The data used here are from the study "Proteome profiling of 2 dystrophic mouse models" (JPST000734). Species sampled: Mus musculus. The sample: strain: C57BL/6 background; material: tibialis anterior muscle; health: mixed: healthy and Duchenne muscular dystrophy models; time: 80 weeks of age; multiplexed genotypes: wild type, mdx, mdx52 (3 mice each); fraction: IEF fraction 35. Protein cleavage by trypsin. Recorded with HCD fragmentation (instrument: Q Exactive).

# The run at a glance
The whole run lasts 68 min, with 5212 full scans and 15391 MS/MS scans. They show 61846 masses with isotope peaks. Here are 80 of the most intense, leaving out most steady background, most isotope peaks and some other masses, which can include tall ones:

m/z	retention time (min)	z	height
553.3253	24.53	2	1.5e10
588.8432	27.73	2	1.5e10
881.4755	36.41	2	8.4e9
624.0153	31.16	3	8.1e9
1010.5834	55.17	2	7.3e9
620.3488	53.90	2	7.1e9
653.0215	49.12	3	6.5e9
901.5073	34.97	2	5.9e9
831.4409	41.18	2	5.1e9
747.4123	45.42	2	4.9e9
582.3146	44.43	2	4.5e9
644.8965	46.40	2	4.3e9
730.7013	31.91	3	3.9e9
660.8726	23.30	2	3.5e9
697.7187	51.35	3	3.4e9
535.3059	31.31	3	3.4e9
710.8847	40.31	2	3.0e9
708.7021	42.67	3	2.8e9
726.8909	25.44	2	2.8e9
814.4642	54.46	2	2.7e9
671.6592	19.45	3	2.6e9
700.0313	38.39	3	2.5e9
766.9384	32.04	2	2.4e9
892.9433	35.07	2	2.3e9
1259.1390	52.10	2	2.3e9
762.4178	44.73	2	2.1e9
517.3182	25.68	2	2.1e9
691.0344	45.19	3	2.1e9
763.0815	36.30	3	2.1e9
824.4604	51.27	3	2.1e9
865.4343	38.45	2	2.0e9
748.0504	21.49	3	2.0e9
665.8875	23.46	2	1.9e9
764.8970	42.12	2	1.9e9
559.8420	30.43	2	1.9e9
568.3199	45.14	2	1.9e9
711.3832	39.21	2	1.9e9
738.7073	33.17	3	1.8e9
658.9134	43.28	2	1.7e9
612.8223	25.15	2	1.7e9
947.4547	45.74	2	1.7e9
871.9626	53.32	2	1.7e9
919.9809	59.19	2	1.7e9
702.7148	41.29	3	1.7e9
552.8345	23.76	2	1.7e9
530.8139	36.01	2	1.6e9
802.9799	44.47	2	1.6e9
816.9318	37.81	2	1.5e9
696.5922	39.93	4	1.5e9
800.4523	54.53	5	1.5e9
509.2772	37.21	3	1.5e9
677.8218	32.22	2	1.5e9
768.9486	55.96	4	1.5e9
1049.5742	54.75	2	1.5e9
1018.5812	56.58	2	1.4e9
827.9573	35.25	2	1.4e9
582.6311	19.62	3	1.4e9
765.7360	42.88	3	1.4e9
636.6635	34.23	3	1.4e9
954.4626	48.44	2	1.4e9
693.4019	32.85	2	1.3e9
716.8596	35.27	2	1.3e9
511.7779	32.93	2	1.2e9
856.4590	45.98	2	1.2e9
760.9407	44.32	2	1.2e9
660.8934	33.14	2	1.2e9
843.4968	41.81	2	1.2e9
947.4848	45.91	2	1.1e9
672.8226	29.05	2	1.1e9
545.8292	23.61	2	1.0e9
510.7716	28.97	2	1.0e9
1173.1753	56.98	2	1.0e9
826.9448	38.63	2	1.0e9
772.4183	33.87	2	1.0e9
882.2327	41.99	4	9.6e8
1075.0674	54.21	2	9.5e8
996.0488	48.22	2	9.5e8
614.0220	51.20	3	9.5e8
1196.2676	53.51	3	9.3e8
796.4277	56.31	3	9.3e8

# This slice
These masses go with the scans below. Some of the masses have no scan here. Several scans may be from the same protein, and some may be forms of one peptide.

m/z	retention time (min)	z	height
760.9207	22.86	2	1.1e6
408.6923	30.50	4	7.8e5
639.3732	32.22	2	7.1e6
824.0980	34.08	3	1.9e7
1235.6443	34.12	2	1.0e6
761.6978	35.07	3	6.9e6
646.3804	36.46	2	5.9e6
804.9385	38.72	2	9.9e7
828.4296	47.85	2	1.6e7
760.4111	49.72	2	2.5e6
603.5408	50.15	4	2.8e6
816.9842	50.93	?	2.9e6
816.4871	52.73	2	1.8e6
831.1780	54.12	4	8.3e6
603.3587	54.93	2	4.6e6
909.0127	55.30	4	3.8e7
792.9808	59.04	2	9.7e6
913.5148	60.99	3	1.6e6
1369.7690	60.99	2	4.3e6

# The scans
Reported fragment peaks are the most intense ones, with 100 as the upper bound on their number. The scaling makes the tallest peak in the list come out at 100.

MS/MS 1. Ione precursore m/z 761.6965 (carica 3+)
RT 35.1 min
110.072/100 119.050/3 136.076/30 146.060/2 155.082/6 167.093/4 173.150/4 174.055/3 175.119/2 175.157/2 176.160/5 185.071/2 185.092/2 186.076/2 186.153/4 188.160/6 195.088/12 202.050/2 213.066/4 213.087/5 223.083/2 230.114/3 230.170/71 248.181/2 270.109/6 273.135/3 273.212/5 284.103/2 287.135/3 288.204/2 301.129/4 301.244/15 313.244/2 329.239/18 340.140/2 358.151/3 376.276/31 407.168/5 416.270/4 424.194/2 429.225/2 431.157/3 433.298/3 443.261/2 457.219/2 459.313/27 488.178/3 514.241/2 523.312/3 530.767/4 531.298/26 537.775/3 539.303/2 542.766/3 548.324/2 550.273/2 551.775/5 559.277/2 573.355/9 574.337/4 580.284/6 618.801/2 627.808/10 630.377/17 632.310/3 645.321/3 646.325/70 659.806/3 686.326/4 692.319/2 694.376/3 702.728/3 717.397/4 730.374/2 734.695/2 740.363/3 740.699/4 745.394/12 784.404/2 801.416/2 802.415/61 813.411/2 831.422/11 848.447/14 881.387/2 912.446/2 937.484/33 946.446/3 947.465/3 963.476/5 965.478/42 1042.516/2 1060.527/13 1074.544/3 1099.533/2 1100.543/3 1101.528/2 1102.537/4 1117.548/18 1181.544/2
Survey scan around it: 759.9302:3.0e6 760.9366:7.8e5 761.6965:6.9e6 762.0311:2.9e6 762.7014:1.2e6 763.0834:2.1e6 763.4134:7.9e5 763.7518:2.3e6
Fragment assignments:
376.276,y1+
523.312,y2+
694.376,y4+
912.446,y5+
514.241,y6++
1181.544,y8+
659.806,y9++
329.239,b1+
416.270,b2+
531.298,b3+
646.325,b4+
745.394,b5+
802.415,b6+
965.478,b7+
1102.537,b8+
551.775,b8++
580.284,b9++
686.326,b11++
459.313,y2-CH4SO+
573.355,y3-CH4SO+
630.377,y4-CH4SO+
848.447,y5-CH4SO+
963.476,y6-CH4SO+
1060.527,y7-CH4SO+
1117.548,y8-CH4SO+
627.808,y9-CH4SO++
784.404,b6-H2O+
947.465,b7-H2O+
542.766,b8-H2O++
301.244,a1+
717.397,a5+
937.484,a7+
1074.544,a8+
740.363,parent-CH4SO+++
155.082,internal-GP
167.093,internal-HG-CO
185.092,internal-PD-CO
195.088,internal-HG
213.087,internal-PD
270.109,internal-GPD
273.135,internal-YH-CO
301.129,internal-YH
358.151,internal-GYH
407.168,internal-HGPD
431.157,internal-PDW[Dioxidation]
457.219,internal-VGYH
488.178,internal-GPDW[Dioxidation]
110.072,Imm-H
136.076,Imm-Y
230.170,tag ion
740.699,parent-CH4SO+++ iso1
Proposed peptides: {"[TMT6plex]-VSDDVGYHGPDW[Dioxidation]GNM[Oxidation]K[TMT6plex]": "90%"}

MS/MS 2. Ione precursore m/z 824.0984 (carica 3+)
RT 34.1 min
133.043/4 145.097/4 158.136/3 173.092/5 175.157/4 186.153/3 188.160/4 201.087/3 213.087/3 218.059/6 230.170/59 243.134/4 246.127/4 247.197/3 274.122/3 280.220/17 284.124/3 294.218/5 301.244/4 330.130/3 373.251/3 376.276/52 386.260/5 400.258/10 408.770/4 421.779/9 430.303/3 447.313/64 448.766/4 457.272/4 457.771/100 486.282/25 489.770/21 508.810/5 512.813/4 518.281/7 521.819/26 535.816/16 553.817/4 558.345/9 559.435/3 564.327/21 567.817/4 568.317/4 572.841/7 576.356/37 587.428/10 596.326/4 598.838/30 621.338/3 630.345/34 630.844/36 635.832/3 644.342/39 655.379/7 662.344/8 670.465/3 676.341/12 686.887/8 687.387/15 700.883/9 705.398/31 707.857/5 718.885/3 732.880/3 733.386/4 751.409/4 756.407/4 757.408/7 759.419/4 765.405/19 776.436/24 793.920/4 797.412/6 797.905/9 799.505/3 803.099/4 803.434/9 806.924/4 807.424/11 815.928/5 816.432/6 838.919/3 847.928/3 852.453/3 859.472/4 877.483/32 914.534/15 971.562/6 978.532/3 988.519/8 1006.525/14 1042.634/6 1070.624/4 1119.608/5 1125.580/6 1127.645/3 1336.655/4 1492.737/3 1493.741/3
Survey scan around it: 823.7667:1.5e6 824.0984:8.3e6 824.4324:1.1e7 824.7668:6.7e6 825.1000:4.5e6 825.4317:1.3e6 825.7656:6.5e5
Fragment assignments:
376.276,y1+
447.313,y2+
576.356,y3+
705.398,y4+
776.436,y5+
877.483,y6+
1006.525,y7+
1119.608,y8+
1336.655,y10+
587.428,b1+
294.218,b1++
978.532,b4+
489.770,b4++
518.281,b5++
567.817,b6++
596.326,b7++
676.341,b8++
732.880,b9++
797.412,b10++
847.928,b11++
558.345,y3-H2O+
687.387,y4-H2O+
859.472,y6-H2O+
988.519,y7-H2O+
670.465,b2-CH4SO+
799.505,b3-CH4SO+
914.534,b4-CH4SO+
971.562,b5-CH4SO+
1070.624,b6-CH4SO+
1127.645,b7-CH4SO+
838.919,b11-H2O++
559.435,a1+
330.130,internal-AEE
133.043,Imm-C(cam)
230.170,tag ion
568.317,b6++ iso1
733.386,b9++ iso1
Proposed peptides: {"[TMT6plex]-K[TMT6plex]M[Oxidation]EDGVGC[Carbamidomethyl]LETAEEAK[TMT6plex]": "99%"}

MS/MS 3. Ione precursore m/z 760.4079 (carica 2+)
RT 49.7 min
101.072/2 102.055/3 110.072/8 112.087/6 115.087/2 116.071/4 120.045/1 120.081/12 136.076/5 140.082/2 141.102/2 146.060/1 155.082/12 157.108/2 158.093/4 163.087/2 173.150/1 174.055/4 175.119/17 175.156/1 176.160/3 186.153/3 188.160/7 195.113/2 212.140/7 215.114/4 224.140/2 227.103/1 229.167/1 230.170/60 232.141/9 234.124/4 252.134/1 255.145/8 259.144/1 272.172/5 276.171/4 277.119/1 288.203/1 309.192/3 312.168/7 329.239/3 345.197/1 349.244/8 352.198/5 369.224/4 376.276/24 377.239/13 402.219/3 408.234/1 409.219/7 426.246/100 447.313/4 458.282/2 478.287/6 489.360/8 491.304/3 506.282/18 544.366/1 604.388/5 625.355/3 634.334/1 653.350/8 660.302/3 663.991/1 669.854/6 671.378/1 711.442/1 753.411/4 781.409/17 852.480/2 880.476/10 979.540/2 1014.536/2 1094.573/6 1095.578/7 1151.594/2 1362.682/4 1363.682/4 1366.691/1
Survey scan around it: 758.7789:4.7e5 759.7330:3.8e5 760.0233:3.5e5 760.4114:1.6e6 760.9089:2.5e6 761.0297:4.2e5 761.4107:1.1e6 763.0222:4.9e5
Fragment assignments:
175.119,y1+
272.172,y2+
369.224,y3+
426.246,y4+
1014.536,y9+
377.239,b1+
506.282,b2+
653.350,b3+
781.409,b4+
880.476,b5+
979.540,b6+
1094.573,b7+
1151.594,b8+
157.108,y1-H2O+
158.093,y1-NH3+
255.145,y2-NH3+
352.198,y3-NH3+
408.234,y4-H2O+
409.219,y4-NH3+
349.244,a1+
478.287,a2+
625.355,a3+
753.411,a4+
852.480,a5+
155.082,internal-GP
195.113,internal-PP
252.134,internal-GPP
277.119,internal-EF
101.072,Imm-Q
102.055,Imm-E
112.087,Imm-R-NH3
120.081,Imm-F
230.170,tag ion
1095.578,b7+ iso1
Proposed peptides: {"[TMT6plex]-FEFQVVDGPPR": "99%"}

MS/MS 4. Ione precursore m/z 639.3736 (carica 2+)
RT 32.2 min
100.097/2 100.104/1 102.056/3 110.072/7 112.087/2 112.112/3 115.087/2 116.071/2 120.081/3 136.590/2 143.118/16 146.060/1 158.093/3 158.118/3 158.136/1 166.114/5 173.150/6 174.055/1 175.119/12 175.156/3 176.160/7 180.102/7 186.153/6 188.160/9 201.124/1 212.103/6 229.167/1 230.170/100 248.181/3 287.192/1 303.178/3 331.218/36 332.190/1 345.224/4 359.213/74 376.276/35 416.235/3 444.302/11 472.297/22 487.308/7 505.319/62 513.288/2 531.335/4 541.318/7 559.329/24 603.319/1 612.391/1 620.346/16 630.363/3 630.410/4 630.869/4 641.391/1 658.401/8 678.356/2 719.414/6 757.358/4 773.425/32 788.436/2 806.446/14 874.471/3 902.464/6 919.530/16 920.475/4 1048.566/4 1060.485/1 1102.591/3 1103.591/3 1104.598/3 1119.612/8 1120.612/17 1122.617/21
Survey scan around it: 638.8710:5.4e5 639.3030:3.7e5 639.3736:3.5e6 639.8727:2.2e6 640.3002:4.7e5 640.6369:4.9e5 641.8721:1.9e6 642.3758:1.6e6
Fragment assignments:
376.276,y1+
505.319,y2+
620.346,y3+
719.414,y4+
806.446,y5+
919.530,y6+
359.213,b1+
472.297,b2+
559.329,b3+
658.401,b4+
773.425,b5+
902.464,b6+
487.308,y2-H2O+
603.319,y3-NH3+
788.436,y5-H2O+
541.318,b3-H2O+
331.218,a1+
444.302,a2+
531.335,a3+
874.471,a6+
630.363,parent-H2O++
201.124,internal-IS
102.056,Imm-E
230.170,tag ion
630.869,parent-H2O++ iso1
Proposed peptides: {"[TMT6plex]-EISVDEK[TMT6plex]": "99%"}

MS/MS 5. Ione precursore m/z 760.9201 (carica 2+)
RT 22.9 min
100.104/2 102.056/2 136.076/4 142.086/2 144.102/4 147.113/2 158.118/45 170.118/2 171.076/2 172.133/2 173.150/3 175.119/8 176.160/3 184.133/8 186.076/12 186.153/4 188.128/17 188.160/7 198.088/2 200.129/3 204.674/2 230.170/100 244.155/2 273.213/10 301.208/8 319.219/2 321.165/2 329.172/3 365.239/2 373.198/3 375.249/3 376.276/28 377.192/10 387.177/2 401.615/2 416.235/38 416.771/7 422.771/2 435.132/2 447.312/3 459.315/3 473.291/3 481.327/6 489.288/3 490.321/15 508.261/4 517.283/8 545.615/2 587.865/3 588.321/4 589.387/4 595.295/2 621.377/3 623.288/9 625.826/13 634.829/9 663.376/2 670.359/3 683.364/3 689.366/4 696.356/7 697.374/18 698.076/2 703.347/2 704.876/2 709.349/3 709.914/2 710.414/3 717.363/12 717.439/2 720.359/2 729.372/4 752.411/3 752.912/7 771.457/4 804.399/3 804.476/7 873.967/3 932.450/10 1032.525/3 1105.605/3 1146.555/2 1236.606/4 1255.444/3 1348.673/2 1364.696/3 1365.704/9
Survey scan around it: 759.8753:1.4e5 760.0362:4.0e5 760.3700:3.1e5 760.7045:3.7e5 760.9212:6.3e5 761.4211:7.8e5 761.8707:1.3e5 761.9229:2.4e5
Fragment assignments:
376.276,y1+
490.321,y2+
589.387,y3+
717.439,y4+
804.476,y5+
1105.605,y8+
301.208,b1+
416.235,b2+
517.283,b3+
588.321,b4+
717.363,b5+
804.399,b6+
932.450,b7+
473.291,y2-NH3+
273.213,a1+
489.288,a3+
689.366,a5+
752.411,parent-NH3++
102.056,Imm-E
230.170,tag ion
Proposed peptides: {"[TMT6plex]-ADTAESQVNK[TMT6plex]": "75%", "another sequence or form": "25%"}

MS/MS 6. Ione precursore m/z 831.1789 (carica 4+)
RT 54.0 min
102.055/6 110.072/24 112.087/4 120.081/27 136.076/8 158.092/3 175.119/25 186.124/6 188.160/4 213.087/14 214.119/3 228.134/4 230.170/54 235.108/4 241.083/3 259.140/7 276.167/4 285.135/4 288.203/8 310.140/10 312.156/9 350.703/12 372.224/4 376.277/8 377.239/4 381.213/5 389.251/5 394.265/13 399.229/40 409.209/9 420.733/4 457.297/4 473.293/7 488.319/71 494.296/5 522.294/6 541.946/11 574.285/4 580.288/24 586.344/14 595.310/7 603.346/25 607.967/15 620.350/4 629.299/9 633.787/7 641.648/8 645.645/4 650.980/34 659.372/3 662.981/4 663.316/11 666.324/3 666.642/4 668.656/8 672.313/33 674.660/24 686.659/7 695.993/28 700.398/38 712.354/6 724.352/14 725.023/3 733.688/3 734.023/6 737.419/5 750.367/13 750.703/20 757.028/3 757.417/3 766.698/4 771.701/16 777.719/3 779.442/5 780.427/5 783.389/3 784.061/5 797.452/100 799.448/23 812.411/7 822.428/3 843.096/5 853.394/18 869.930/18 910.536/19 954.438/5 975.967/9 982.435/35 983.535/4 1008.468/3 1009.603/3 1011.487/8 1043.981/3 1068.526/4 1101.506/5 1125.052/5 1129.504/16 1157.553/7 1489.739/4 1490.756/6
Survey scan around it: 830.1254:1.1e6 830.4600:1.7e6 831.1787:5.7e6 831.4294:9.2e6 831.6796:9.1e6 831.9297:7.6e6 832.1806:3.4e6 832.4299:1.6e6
Fragment assignments:
175.119,y1+
276.167,y2+
389.251,y3+
488.319,y4+
603.346,y5+
700.398,y6+
350.703,y6++
797.452,y7+
399.229,y7++
910.536,y8+
1009.603,y9+
377.239,b1+
595.310,b2+
724.352,b3+
853.394,b4+
982.435,b5+
1129.504,b6+
633.787,b7++
812.411,b8++
541.946,b8+++
869.930,b9++
580.288,b9+++
629.299,b10+++
672.313,b11+++
695.993,b12+++
733.688,b13+++
771.701,b14+++
158.092,y1-NH3+
259.140,y2-NH3+
372.224,y3-NH3+
186.124,y3-H2O++
779.442,y7-H2O+
780.427,y7-NH3+
954.438,a5+
1101.506,a6+
213.087,internal-PD
214.119,internal-NV
228.134,internal-LN
285.135,internal-FH
310.140,internal-PPD
312.156,internal-PDV
409.209,internal-PPDV
473.293,internal-K[TMT6plex]D
522.294,internal-PPDVL
757.417,internal-FHK[TMT6plex]D
102.055,Imm-E
110.072,Imm-H
112.087,Imm-R-NH3
120.081,Imm-F
230.170,tag ion
734.023,b13+++ iso1
Proposed peptides: {"[TMT6plex]-FW[Dioxidation]EEEFHK[TMT6plex]DM[Oxidation]EALNVLPPDVLTR": "90%"}

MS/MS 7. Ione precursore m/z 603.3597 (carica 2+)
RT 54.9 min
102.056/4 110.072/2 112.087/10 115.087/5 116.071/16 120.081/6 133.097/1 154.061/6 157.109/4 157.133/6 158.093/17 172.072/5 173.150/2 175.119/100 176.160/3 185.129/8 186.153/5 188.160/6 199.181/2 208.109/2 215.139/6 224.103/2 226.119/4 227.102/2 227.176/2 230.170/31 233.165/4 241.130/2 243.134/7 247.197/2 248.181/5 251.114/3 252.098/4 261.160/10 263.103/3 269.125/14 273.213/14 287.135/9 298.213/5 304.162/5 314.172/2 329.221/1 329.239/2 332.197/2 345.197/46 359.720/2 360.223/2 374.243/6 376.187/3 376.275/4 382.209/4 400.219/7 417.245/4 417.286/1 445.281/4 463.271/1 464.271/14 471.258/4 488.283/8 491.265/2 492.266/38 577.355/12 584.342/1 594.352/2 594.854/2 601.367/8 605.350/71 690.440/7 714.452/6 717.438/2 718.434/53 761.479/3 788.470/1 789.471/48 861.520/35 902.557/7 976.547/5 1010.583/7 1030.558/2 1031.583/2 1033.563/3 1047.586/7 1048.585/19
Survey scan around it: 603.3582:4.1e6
Fragment assignments:
175.119,y1+
304.162,y2+
417.245,y3+
488.283,y4+
601.367,y5+
714.452,y6+
861.520,y7+
345.197,b1+
492.266,b2+
605.350,b3+
718.434,b4+
789.471,b5+
902.557,b6+
157.109,y1-H2O+
158.093,y1-NH3+
287.135,y2-NH3+
400.219,y3-NH3+
471.258,y4-NH3+
584.342,y5-NH3+
464.271,a2+
577.355,a3+
690.440,a4+
761.479,a5+
594.352,parent-H2O++
157.133,internal-LA-CO
185.129,internal-LA
199.181,internal-IL-CO
215.139,internal-IE-CO
227.176,internal-IL
233.165,internal-FI-CO
243.134,internal-IE
261.160,internal-FI
298.213,internal-ILA
314.172,internal-AIE
374.243,internal-FIL
445.281,internal-FILA
102.056,Imm-E
112.087,Imm-R-NH3
120.081,Imm-F
230.170,tag ion
594.854,parent-H2O++ iso1
Proposed peptides: {"[TMT6plex]-DFILAIER": "90%", "[TMT6plex]-DFLLALER": "5%"}

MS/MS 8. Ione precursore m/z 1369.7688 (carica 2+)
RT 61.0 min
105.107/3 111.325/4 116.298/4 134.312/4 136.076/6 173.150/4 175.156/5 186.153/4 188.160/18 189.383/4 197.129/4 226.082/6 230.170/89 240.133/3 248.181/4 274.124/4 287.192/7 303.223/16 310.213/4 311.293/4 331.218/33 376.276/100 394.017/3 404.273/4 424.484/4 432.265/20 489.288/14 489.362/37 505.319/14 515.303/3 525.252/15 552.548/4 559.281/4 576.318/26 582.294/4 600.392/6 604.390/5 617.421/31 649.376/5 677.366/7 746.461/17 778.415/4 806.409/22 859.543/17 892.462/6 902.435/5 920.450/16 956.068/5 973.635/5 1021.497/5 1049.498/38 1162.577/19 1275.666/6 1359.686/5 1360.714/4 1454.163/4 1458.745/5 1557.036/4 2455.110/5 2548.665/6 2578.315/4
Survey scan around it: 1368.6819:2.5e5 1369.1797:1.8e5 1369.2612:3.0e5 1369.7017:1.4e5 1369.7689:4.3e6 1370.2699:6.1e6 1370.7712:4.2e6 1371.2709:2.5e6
Fragment assignments:
376.276,y1+
489.362,y2+
617.421,y3+
746.461,y4+
859.543,y5+
331.218,b1+
432.265,b2+
489.288,b3+
576.318,b4+
677.366,b5+
806.409,b6+
920.450,b7+
1049.498,b8+
1162.577,b9+
1275.666,b10+
600.392,y3-NH3+
902.435,b7-H2O+
1359.686,b11-NH3+
1458.745,b12-NH3+
303.223,a1+
404.273,a2+
649.376,a5+
778.415,a6+
892.462,a7+
1021.497,a8+
136.076,Imm-Y
230.170,tag ion
Proposed peptides: {"[TMT6plex]-TTGSTENEILTVQYLLEQIK[TMT6plex]": "99%"}

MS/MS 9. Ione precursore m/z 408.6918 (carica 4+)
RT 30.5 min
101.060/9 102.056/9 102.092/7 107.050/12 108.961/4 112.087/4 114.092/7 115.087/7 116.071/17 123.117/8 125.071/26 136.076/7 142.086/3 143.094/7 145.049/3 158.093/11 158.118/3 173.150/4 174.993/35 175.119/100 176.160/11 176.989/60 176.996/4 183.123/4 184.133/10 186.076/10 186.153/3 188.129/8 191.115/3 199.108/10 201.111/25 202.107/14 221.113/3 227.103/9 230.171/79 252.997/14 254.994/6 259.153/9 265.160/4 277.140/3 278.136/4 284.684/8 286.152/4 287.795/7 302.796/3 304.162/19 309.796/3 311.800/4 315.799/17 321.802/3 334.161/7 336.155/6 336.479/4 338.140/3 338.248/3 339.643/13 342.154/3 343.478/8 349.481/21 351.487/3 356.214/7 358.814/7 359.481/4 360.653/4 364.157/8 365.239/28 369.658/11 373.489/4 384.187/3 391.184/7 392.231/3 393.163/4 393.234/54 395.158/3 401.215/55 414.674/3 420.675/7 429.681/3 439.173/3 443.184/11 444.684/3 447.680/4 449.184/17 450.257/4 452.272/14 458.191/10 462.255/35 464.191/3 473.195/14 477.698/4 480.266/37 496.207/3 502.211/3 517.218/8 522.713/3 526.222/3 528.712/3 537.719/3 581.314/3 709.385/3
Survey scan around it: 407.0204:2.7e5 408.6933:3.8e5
Fragment assignments:
175.119,y1+
304.162,y2+
401.215,y3+
201.111,y3++
369.658,y6++
477.698,y8++
526.222,y9++
393.234,b1+
480.266,b2+
581.314,b3+
158.093,y1-NH3+
286.152,y2-H2O+
384.187,y3-NH3+
360.653,y6-H2O++
517.218,y9-H2O++
462.255,b2-H2O+
365.239,a1+
452.272,a2+
102.056,Imm-E
112.087,Imm-R-NH3
136.076,Imm-Y
230.171,tag ion
Proposed peptides: {"[TMT6plex]-YSTPSEGEIPER plus a calcium ion in place of two protons (+37.947 Da), site not determined": "90%"}

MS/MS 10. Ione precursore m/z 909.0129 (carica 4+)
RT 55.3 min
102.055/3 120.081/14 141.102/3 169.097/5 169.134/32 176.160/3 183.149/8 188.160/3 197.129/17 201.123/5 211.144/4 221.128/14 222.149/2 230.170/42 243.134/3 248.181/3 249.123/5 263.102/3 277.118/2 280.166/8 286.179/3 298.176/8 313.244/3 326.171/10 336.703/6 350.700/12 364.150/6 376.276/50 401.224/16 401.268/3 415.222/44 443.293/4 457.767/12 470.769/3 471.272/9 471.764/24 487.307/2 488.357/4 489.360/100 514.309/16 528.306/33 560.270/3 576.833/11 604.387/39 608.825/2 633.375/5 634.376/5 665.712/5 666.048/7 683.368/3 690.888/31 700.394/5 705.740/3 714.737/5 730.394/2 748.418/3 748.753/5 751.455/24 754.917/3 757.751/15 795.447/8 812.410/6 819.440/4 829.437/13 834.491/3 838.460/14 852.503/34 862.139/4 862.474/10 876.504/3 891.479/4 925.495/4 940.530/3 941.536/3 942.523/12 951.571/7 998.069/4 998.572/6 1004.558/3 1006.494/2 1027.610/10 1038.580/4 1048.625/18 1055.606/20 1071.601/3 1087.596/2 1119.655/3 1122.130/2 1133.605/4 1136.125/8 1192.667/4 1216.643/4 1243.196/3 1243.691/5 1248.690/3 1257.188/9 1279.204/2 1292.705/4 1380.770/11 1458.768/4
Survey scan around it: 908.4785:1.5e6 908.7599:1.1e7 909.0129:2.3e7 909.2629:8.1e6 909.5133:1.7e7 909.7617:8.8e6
Fragment assignments:
376.276,y1+
489.360,y2+
604.387,y3+
751.455,y4+
852.503,y5+
951.571,y6+
1048.625,y7+
1119.655,y8+
443.293,b2+
222.149,b2++
286.179,b3++
700.394,b4+
350.700,b4++
829.437,b5+
415.222,b5++
942.523,b6+
471.764,b6++
1055.606,b7+
528.306,b7++
576.833,b8++
633.375,b9++
1380.770,b10+
690.888,b10++
754.917,b11++
819.440,b12++
998.069,b13++
665.712,b13+++
1071.601,b14++
714.737,b14+++
1136.125,b15++
757.751,b15+++
1192.667,b16++
795.447,b16+++
1257.188,b17++
838.460,b17+++
1292.705,b18++
862.139,b18+++
834.491,y5-H2O+
683.368,b4-NH3+
812.410,b5-NH3+
925.495,b6-NH3+
1038.580,b7-NH3+
1027.610,a7+
141.102,internal-AP-CO
169.097,internal-AP
169.134,internal-PV-CO
183.149,internal-LP-CO
197.129,internal-PV
201.123,internal-VT
211.144,internal-LP
221.128,internal-TF-CO
243.134,internal-EI
249.123,internal-TF
263.102,internal-FD
277.118,internal-FE
280.166,internal-PVT-H2O
298.176,internal-PVT
326.171,internal-PLD
364.150,internal-TFD
487.307,internal-EK[TMT6plex]
560.270,internal-PVTFD
634.376,internal-EK[TMT6plex]F
730.394,internal-DQEK[TMT6plex]
940.530,internal-PLDQEK[TMT6plex]
102.055,Imm-E
120.081,Imm-F
230.170,tag ion
666.048,b13+++ iso1
862.474,b18+++ iso1
941.536,internal-PLDQEK[TMT6plex] iso1
998.572,b13++ iso1
Proposed peptides: {"[TMT6plex]-GRQEEILPLDQEK[TMT6plex]FELEAPVTFDLK[TMT6plex] at M+1": "99%"}

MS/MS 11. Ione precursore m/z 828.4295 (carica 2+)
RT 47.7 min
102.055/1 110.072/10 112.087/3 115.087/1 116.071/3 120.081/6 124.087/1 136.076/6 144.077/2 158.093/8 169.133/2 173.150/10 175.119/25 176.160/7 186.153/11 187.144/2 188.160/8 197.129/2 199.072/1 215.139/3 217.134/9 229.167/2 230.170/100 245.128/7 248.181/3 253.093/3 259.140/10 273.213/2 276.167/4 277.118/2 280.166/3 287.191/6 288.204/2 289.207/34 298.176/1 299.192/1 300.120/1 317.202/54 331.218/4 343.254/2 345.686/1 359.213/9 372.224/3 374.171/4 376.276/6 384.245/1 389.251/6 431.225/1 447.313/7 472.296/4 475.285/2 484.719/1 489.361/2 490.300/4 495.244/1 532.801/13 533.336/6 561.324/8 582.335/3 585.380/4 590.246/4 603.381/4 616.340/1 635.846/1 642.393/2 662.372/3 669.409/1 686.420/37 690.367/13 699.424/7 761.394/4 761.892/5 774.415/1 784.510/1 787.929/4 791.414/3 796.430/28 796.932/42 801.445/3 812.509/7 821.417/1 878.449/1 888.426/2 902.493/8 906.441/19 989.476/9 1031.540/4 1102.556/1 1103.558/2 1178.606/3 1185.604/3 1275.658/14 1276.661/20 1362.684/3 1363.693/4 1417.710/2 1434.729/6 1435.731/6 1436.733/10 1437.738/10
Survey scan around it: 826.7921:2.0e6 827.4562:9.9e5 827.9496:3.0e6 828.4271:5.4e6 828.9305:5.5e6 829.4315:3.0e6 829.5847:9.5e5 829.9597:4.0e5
Fragment assignments:
175.119,y1+
276.167,y2+
389.251,y3+
490.300,y4+
603.381,y5+
317.202,b1+
561.324,b3+
690.367,b4+
791.414,b5+
906.441,b6+
158.093,y1-NH3+
259.140,y2-NH3+
372.224,y3-NH3+
686.420,y6-CH4SO+
801.445,y7-CH4SO+
902.493,y8-CH4SO+
1031.540,y9-CH4SO+
1178.606,y10-CH4SO+
1275.658,y11-CH4SO+
888.426,b6-H2O+
989.476,b7-CH4SO+
1102.556,b8-CH4SO+
1362.684,b10-H2O+
289.207,a1+
662.372,a4+
878.449,a6+
796.430,parent-CH4SO++
374.171,internal-PFE
590.246,internal-PFETD
102.055,Imm-E
112.087,Imm-R-NH3
120.081,Imm-F
230.170,tag ion
796.932,parent-CH4SO++ iso1
1276.661,y11-CH4SO+ iso1
1363.693,b10-H2O+ iso1
Proposed peptides: {"[TMT6plex]-SPFETDM[Oxidation]LTLTR": "99%"}

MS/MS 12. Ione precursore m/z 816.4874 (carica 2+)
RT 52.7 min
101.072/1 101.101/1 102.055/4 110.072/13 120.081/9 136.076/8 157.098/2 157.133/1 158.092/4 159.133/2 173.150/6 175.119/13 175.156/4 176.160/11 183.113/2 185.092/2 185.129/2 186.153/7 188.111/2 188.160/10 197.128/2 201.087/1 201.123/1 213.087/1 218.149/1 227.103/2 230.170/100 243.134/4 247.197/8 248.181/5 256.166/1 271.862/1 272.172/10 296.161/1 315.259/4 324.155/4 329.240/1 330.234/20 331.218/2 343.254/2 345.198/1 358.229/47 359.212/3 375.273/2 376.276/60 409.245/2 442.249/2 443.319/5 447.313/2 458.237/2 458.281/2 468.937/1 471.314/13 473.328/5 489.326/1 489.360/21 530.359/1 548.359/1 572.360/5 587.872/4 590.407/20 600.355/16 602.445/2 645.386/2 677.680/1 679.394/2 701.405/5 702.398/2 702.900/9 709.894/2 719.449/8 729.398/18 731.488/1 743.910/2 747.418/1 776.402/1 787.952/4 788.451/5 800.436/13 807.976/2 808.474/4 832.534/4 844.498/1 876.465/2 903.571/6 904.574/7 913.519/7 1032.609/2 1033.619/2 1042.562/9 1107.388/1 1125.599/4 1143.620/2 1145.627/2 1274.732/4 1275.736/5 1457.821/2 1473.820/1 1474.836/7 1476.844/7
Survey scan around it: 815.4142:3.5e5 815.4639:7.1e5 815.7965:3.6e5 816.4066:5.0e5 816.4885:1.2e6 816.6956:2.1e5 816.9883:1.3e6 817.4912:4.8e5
Fragment assignments:
376.276,y1+
489.360,y2+
590.407,y3+
719.449,y4+
832.534,y5+
903.571,y6+
1032.609,y7+
1274.732,y9+
358.229,b1+
471.314,b2+
600.355,b3+
729.398,b4+
800.436,b5+
913.519,b6+
1042.562,b7+
1125.599,b8-H2O+
330.234,a1+
443.319,a2+
572.360,a3+
701.405,a4+
807.976,parent-NH3++
157.133,internal-AL-CO
185.129,internal-AL
201.087,internal-EA
243.134,internal-LE
101.072,Imm-Q
102.055,Imm-E
230.170,tag ion
1033.619,y7+ iso1
1275.736,y9+ iso1
Proposed peptides: {"[TMT6plex]-QLEEALETLK[TMT6plex]": "99%"}

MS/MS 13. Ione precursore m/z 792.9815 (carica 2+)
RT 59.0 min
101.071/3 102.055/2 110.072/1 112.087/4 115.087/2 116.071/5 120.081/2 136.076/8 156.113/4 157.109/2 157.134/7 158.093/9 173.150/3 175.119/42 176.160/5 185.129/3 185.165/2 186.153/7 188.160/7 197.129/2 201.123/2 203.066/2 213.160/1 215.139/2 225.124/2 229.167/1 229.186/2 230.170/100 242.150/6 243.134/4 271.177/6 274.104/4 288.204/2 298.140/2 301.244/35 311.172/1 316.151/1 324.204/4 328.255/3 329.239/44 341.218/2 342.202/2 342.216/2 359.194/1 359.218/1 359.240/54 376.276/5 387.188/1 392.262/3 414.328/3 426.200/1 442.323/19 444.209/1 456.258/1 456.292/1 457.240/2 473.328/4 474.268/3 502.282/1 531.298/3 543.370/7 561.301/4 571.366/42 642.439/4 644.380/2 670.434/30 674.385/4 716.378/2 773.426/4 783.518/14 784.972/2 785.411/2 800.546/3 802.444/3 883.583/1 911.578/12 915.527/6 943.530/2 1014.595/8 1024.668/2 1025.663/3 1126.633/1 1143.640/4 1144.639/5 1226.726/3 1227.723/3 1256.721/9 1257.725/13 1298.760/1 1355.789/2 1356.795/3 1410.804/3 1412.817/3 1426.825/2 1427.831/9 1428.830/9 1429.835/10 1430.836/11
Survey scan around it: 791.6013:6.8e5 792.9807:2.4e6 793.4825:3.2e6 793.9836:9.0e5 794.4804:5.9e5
Fragment assignments:
175.119,y1+
288.204,y2+
359.240,y3+
474.268,y4+
561.301,y5+
674.385,y6+
802.444,y7+
915.527,y8+
1014.595,y9+
1143.640,y10+
1256.721,y11+
329.239,b1+
442.323,b2+
571.366,b3+
670.434,b4+
783.518,b5+
911.578,b6+
1024.668,b7+
1226.726,b9+
157.109,y1-H2O+
158.093,y1-NH3+
271.177,y2-NH3+
342.216,y3-NH3+
456.258,y4-H2O+
457.240,y4-NH3+
785.411,y7-NH3+
301.244,a1+
414.328,a2+
543.370,a3+
642.439,a4+
883.583,a6+
157.134,internal-AL-CO
185.129,internal-AL
185.165,internal-VL-CO
201.123,internal-LS
203.066,internal-SD
213.160,internal-VL
215.139,internal-LE-CO
225.124,internal-LE-H2O
242.150,internal-LQ
243.134,internal-LE
274.104,internal-SDA
298.140,internal-LSD-H2O
316.151,internal-LSD
341.218,internal-VLQ
342.202,internal-LEV
387.188,internal-LSDA
444.209,internal-QLSD
101.071,Imm-Q
102.055,Imm-E
112.087,Imm-R-NH3
230.170,tag ion
1025.663,b7+ iso1
1144.639,y10+ iso1
1227.723,b9+ iso1
1257.725,y11+ iso1
Proposed peptides: {"[TMT6plex]-VLEVLQLSDALR": "99%"}

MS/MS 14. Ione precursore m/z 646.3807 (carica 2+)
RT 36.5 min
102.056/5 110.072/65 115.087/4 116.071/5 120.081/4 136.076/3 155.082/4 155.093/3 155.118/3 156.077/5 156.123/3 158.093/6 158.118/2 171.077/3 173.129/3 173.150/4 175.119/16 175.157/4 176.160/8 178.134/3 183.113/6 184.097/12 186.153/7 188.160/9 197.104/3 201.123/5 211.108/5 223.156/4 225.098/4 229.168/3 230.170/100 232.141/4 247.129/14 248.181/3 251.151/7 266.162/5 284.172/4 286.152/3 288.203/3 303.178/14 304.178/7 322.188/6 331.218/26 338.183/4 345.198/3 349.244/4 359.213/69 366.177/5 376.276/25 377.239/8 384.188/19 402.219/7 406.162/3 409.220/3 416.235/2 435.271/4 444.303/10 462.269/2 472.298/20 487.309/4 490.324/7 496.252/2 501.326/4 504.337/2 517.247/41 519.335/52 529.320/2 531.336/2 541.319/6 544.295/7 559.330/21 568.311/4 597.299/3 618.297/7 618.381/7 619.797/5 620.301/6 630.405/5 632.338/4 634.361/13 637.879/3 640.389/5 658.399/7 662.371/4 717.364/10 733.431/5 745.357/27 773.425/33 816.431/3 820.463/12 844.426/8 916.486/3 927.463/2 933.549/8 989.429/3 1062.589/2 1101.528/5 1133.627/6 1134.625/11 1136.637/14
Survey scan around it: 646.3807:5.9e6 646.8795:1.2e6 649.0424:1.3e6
Relative to scan 4, the neutral mass is about 14.01 Da heavier. The peaks in common include that scan's b1+, b2+, b3+, b4+, b5+ and y1+. Shifted by that mass: scan 4's b6+ to 916.486, y2+ to 519.335, y3+ to 634.361, y4+ to 733.431, y5+ to 820.463.
Fragment assignments:
376.276,y1+
519.335,y2+
634.361,y3+
733.431,y4+
820.463,y5+
933.549,y6+
359.213,b1+
472.298,b2+
559.330,b3+
658.399,b4+
773.425,b5+
916.486,b6+
501.326,y2-H2O+
402.219,y5-NH3++
541.319,b3-H2O+
640.389,b4-H2O+
331.218,a1+
444.303,a2+
531.336,a3+
630.405,a4+
102.056,Imm-E
230.170,tag ion
Proposed peptides: {"[TMT6plex]-EISVDE[Methyl]K[TMT6plex]": "90%"}

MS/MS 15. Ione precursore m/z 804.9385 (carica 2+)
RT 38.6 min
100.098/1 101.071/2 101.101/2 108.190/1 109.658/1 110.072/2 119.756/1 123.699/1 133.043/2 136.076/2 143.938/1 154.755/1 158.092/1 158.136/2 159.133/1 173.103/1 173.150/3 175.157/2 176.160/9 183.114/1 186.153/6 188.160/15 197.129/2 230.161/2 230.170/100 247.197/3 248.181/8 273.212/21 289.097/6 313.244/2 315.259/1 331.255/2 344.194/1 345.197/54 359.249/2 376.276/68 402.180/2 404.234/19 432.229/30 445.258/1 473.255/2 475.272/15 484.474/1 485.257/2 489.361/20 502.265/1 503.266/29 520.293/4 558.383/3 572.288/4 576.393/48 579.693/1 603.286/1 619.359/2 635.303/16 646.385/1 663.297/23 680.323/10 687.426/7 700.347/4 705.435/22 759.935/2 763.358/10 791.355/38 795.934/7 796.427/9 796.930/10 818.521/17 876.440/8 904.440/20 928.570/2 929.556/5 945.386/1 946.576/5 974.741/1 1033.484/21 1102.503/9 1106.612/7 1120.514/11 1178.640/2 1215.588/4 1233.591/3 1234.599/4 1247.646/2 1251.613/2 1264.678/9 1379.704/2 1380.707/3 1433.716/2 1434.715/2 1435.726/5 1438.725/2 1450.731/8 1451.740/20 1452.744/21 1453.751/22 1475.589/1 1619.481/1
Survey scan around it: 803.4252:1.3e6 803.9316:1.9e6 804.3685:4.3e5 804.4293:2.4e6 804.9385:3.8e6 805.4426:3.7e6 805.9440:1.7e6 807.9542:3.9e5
Fragment assignments:
376.276,y1+
489.361,y2+
576.393,y3+
705.435,y4+
818.521,y5+
946.576,y6+
1106.612,y7+
1264.678,y9+
345.197,b1+
432.229,b2+
503.266,b3+
663.297,b4+
791.355,b5+
904.440,b6+
1033.484,b7+
1120.514,b8+
1233.591,b9+
359.249,y1-NH3+
558.383,y3-H2O+
687.426,y4-H2O+
928.570,y6-H2O+
929.556,y6-NH3+
1247.646,y9-NH3+
485.257,b3-H2O+
1102.503,b8-H2O+
1215.588,b9-H2O+
404.234,a2+
475.272,a3+
635.303,a4+
763.358,a5+
876.440,a6+
795.934,parent-H2O++
796.427,parent-NH3++
289.097,internal-C[Carbamidomethyl]Q
402.180,internal-C[Carbamidomethyl]QL
101.071,Imm-Q
133.043,Imm-C(cam)
230.170,tag ion
796.930,parent-NH3++ iso1
Proposed peptides: {"[TMT6plex]-DSAC[Carbamidomethyl]QLESLK[TMT6plex]": "99%"}

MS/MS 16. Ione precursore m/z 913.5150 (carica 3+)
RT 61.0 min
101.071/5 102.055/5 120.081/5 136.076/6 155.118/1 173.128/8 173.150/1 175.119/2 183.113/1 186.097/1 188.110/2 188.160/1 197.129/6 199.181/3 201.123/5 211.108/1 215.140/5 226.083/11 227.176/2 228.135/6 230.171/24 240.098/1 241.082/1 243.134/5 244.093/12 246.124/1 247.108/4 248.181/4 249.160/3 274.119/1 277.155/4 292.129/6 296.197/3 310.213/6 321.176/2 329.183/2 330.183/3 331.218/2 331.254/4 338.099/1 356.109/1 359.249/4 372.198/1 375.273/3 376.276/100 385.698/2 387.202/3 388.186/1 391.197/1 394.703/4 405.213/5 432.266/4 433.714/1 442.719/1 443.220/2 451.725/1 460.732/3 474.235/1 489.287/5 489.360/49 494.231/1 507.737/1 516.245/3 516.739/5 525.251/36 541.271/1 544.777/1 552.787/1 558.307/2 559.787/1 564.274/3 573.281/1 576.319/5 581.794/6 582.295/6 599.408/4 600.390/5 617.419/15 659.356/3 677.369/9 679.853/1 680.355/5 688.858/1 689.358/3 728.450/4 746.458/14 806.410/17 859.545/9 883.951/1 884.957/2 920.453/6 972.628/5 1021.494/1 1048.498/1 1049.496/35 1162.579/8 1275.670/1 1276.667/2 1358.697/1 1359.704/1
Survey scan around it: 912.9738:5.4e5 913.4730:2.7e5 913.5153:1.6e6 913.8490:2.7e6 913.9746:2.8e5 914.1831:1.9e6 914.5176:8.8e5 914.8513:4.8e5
The same neutral mass as scan 8, at another charge and at about the same time. Shared peaks include scan 8's b8+, b9+, b10+, y1+, y2+, y3+, y4+ and y5+.
Fragment assignments:
376.276,y1+
489.360,y2+
617.419,y3+
746.458,y4+
859.545,y5+
972.628,y6+
331.218,b1+
432.266,b2+
489.287,b3+
576.319,b4+
677.369,b5+
806.410,b6+
920.453,b7+
1049.496,b8+
1162.579,b9+
1275.670,b10+
359.249,y1-NH3+
599.408,y3-H2O+
600.390,y3-NH3+
728.450,y4-H2O+
558.307,b4-H2O+
659.356,b5-H2O+
1358.697,b11-H2O+
1021.494,a8+
173.128,internal-TV-CO
183.113,internal-TV-H2O
197.129,internal-LT-H2O
199.181,internal-IL-CO
201.123,internal-TV
215.140,internal-LT
226.083,internal-EN-H2O
227.176,internal-IL
228.135,internal-VQ
243.134,internal-EI
244.093,internal-EN
249.160,internal-YL-CO
277.155,internal-YL
292.129,internal-QY
329.183,internal-TVQ
391.197,internal-VQY
405.213,internal-QYL
101.071,Imm-Q
102.055,Imm-E
136.076,Imm-Y
230.171,tag ion
1276.667,b10+ iso1
1359.704,b11-H2O+ iso1
Proposed peptides: {"[TMT6plex]-TTGSTENEILTVQYLLEQIK[TMT6plex]": "99%"}

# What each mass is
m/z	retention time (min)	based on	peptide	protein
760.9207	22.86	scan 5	[TMT6plex]-ADTAESQVNK[TMT6plex] (uncertain)	-
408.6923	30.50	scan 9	[TMT6plex]-YSTPSEGEIPER and a calcium ion in place of two protons (+37.947 Da), position not fixed by the fragments	Ttn
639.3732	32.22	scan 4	[TMT6plex]-EISVDEK[TMT6plex]	Myom1
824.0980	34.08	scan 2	[TMT6plex]-K[TMT6plex]M[Oxidation]EDGVGC[Carbamidomethyl]LETAEEAK[TMT6plex]	Myh9
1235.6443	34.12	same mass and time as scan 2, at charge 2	[TMT6plex]-K[TMT6plex]M[Oxidation]EDGVGC[Carbamidomethyl]LETAEEAK[TMT6plex]	Myh9
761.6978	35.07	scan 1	[TMT6plex]-VSDDVGYHGPDW[Dioxidation]GNM[Oxidation]K[TMT6plex]	Ttn
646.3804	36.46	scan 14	[TMT6plex]-EISVDE[Methyl]K[TMT6plex]	Myom1
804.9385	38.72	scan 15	[TMT6plex]-DSAC[Carbamidomethyl]QLESLK[TMT6plex]	Rnh1
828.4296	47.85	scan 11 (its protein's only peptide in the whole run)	[TMT6plex]-SPFETDM[Oxidation]LTLTR	Fbp2 (rests on one peptide)
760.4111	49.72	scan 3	[TMT6plex]-FEFQVVDGPPR	Ttn (or a close relative)
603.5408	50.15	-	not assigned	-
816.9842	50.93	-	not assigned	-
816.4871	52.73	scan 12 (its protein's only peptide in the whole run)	[TMT6plex]-QLEEALETLK[TMT6plex]	Bicd1 (or a close relative) (rests on one peptide)
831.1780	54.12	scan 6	[TMT6plex]-FW[Dioxidation]EEEFHK[TMT6plex]DM[Oxidation]EALNVLPPDVLTR	Cars1
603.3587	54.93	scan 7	[TMT6plex]-DFILAIER	Wnk1 (or a close relative)
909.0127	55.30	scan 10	[TMT6plex]-GRQEEILPLDQEK[TMT6plex]FELEAPVTFDLK[TMT6plex] at M+1	Ttn
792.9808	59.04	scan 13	[TMT6plex]-VLEVLQLSDALR	Cars1
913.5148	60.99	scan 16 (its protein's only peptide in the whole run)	[TMT6plex]-TTGSTENEILTVQYLLEQIK[TMT6plex]	Ermp1 (rests on one peptide)
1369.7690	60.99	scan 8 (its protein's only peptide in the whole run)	[TMT6plex]-TTGSTENEILTVQYLLEQIK[TMT6plex]	Ermp1 (rests on one peptide)

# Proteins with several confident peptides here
- Scans 1, 3, 9 and 10: 4 peptides of Isoform 3 of Titin (Ttn, A2ASS6-3). These scans cover residues 4348-4363, 4499-4523, 4921-4932 and 5409-5419 of its 5508 residues. 1 of the peptides could also come from a close relative.
- Scans 6 and 13: 2 peptides of Cysteine--tRNA ligase, cytoplasmic (Cars1, Q9ER72). These scans cover residues 301-323 and 690-701 of its 831 residues.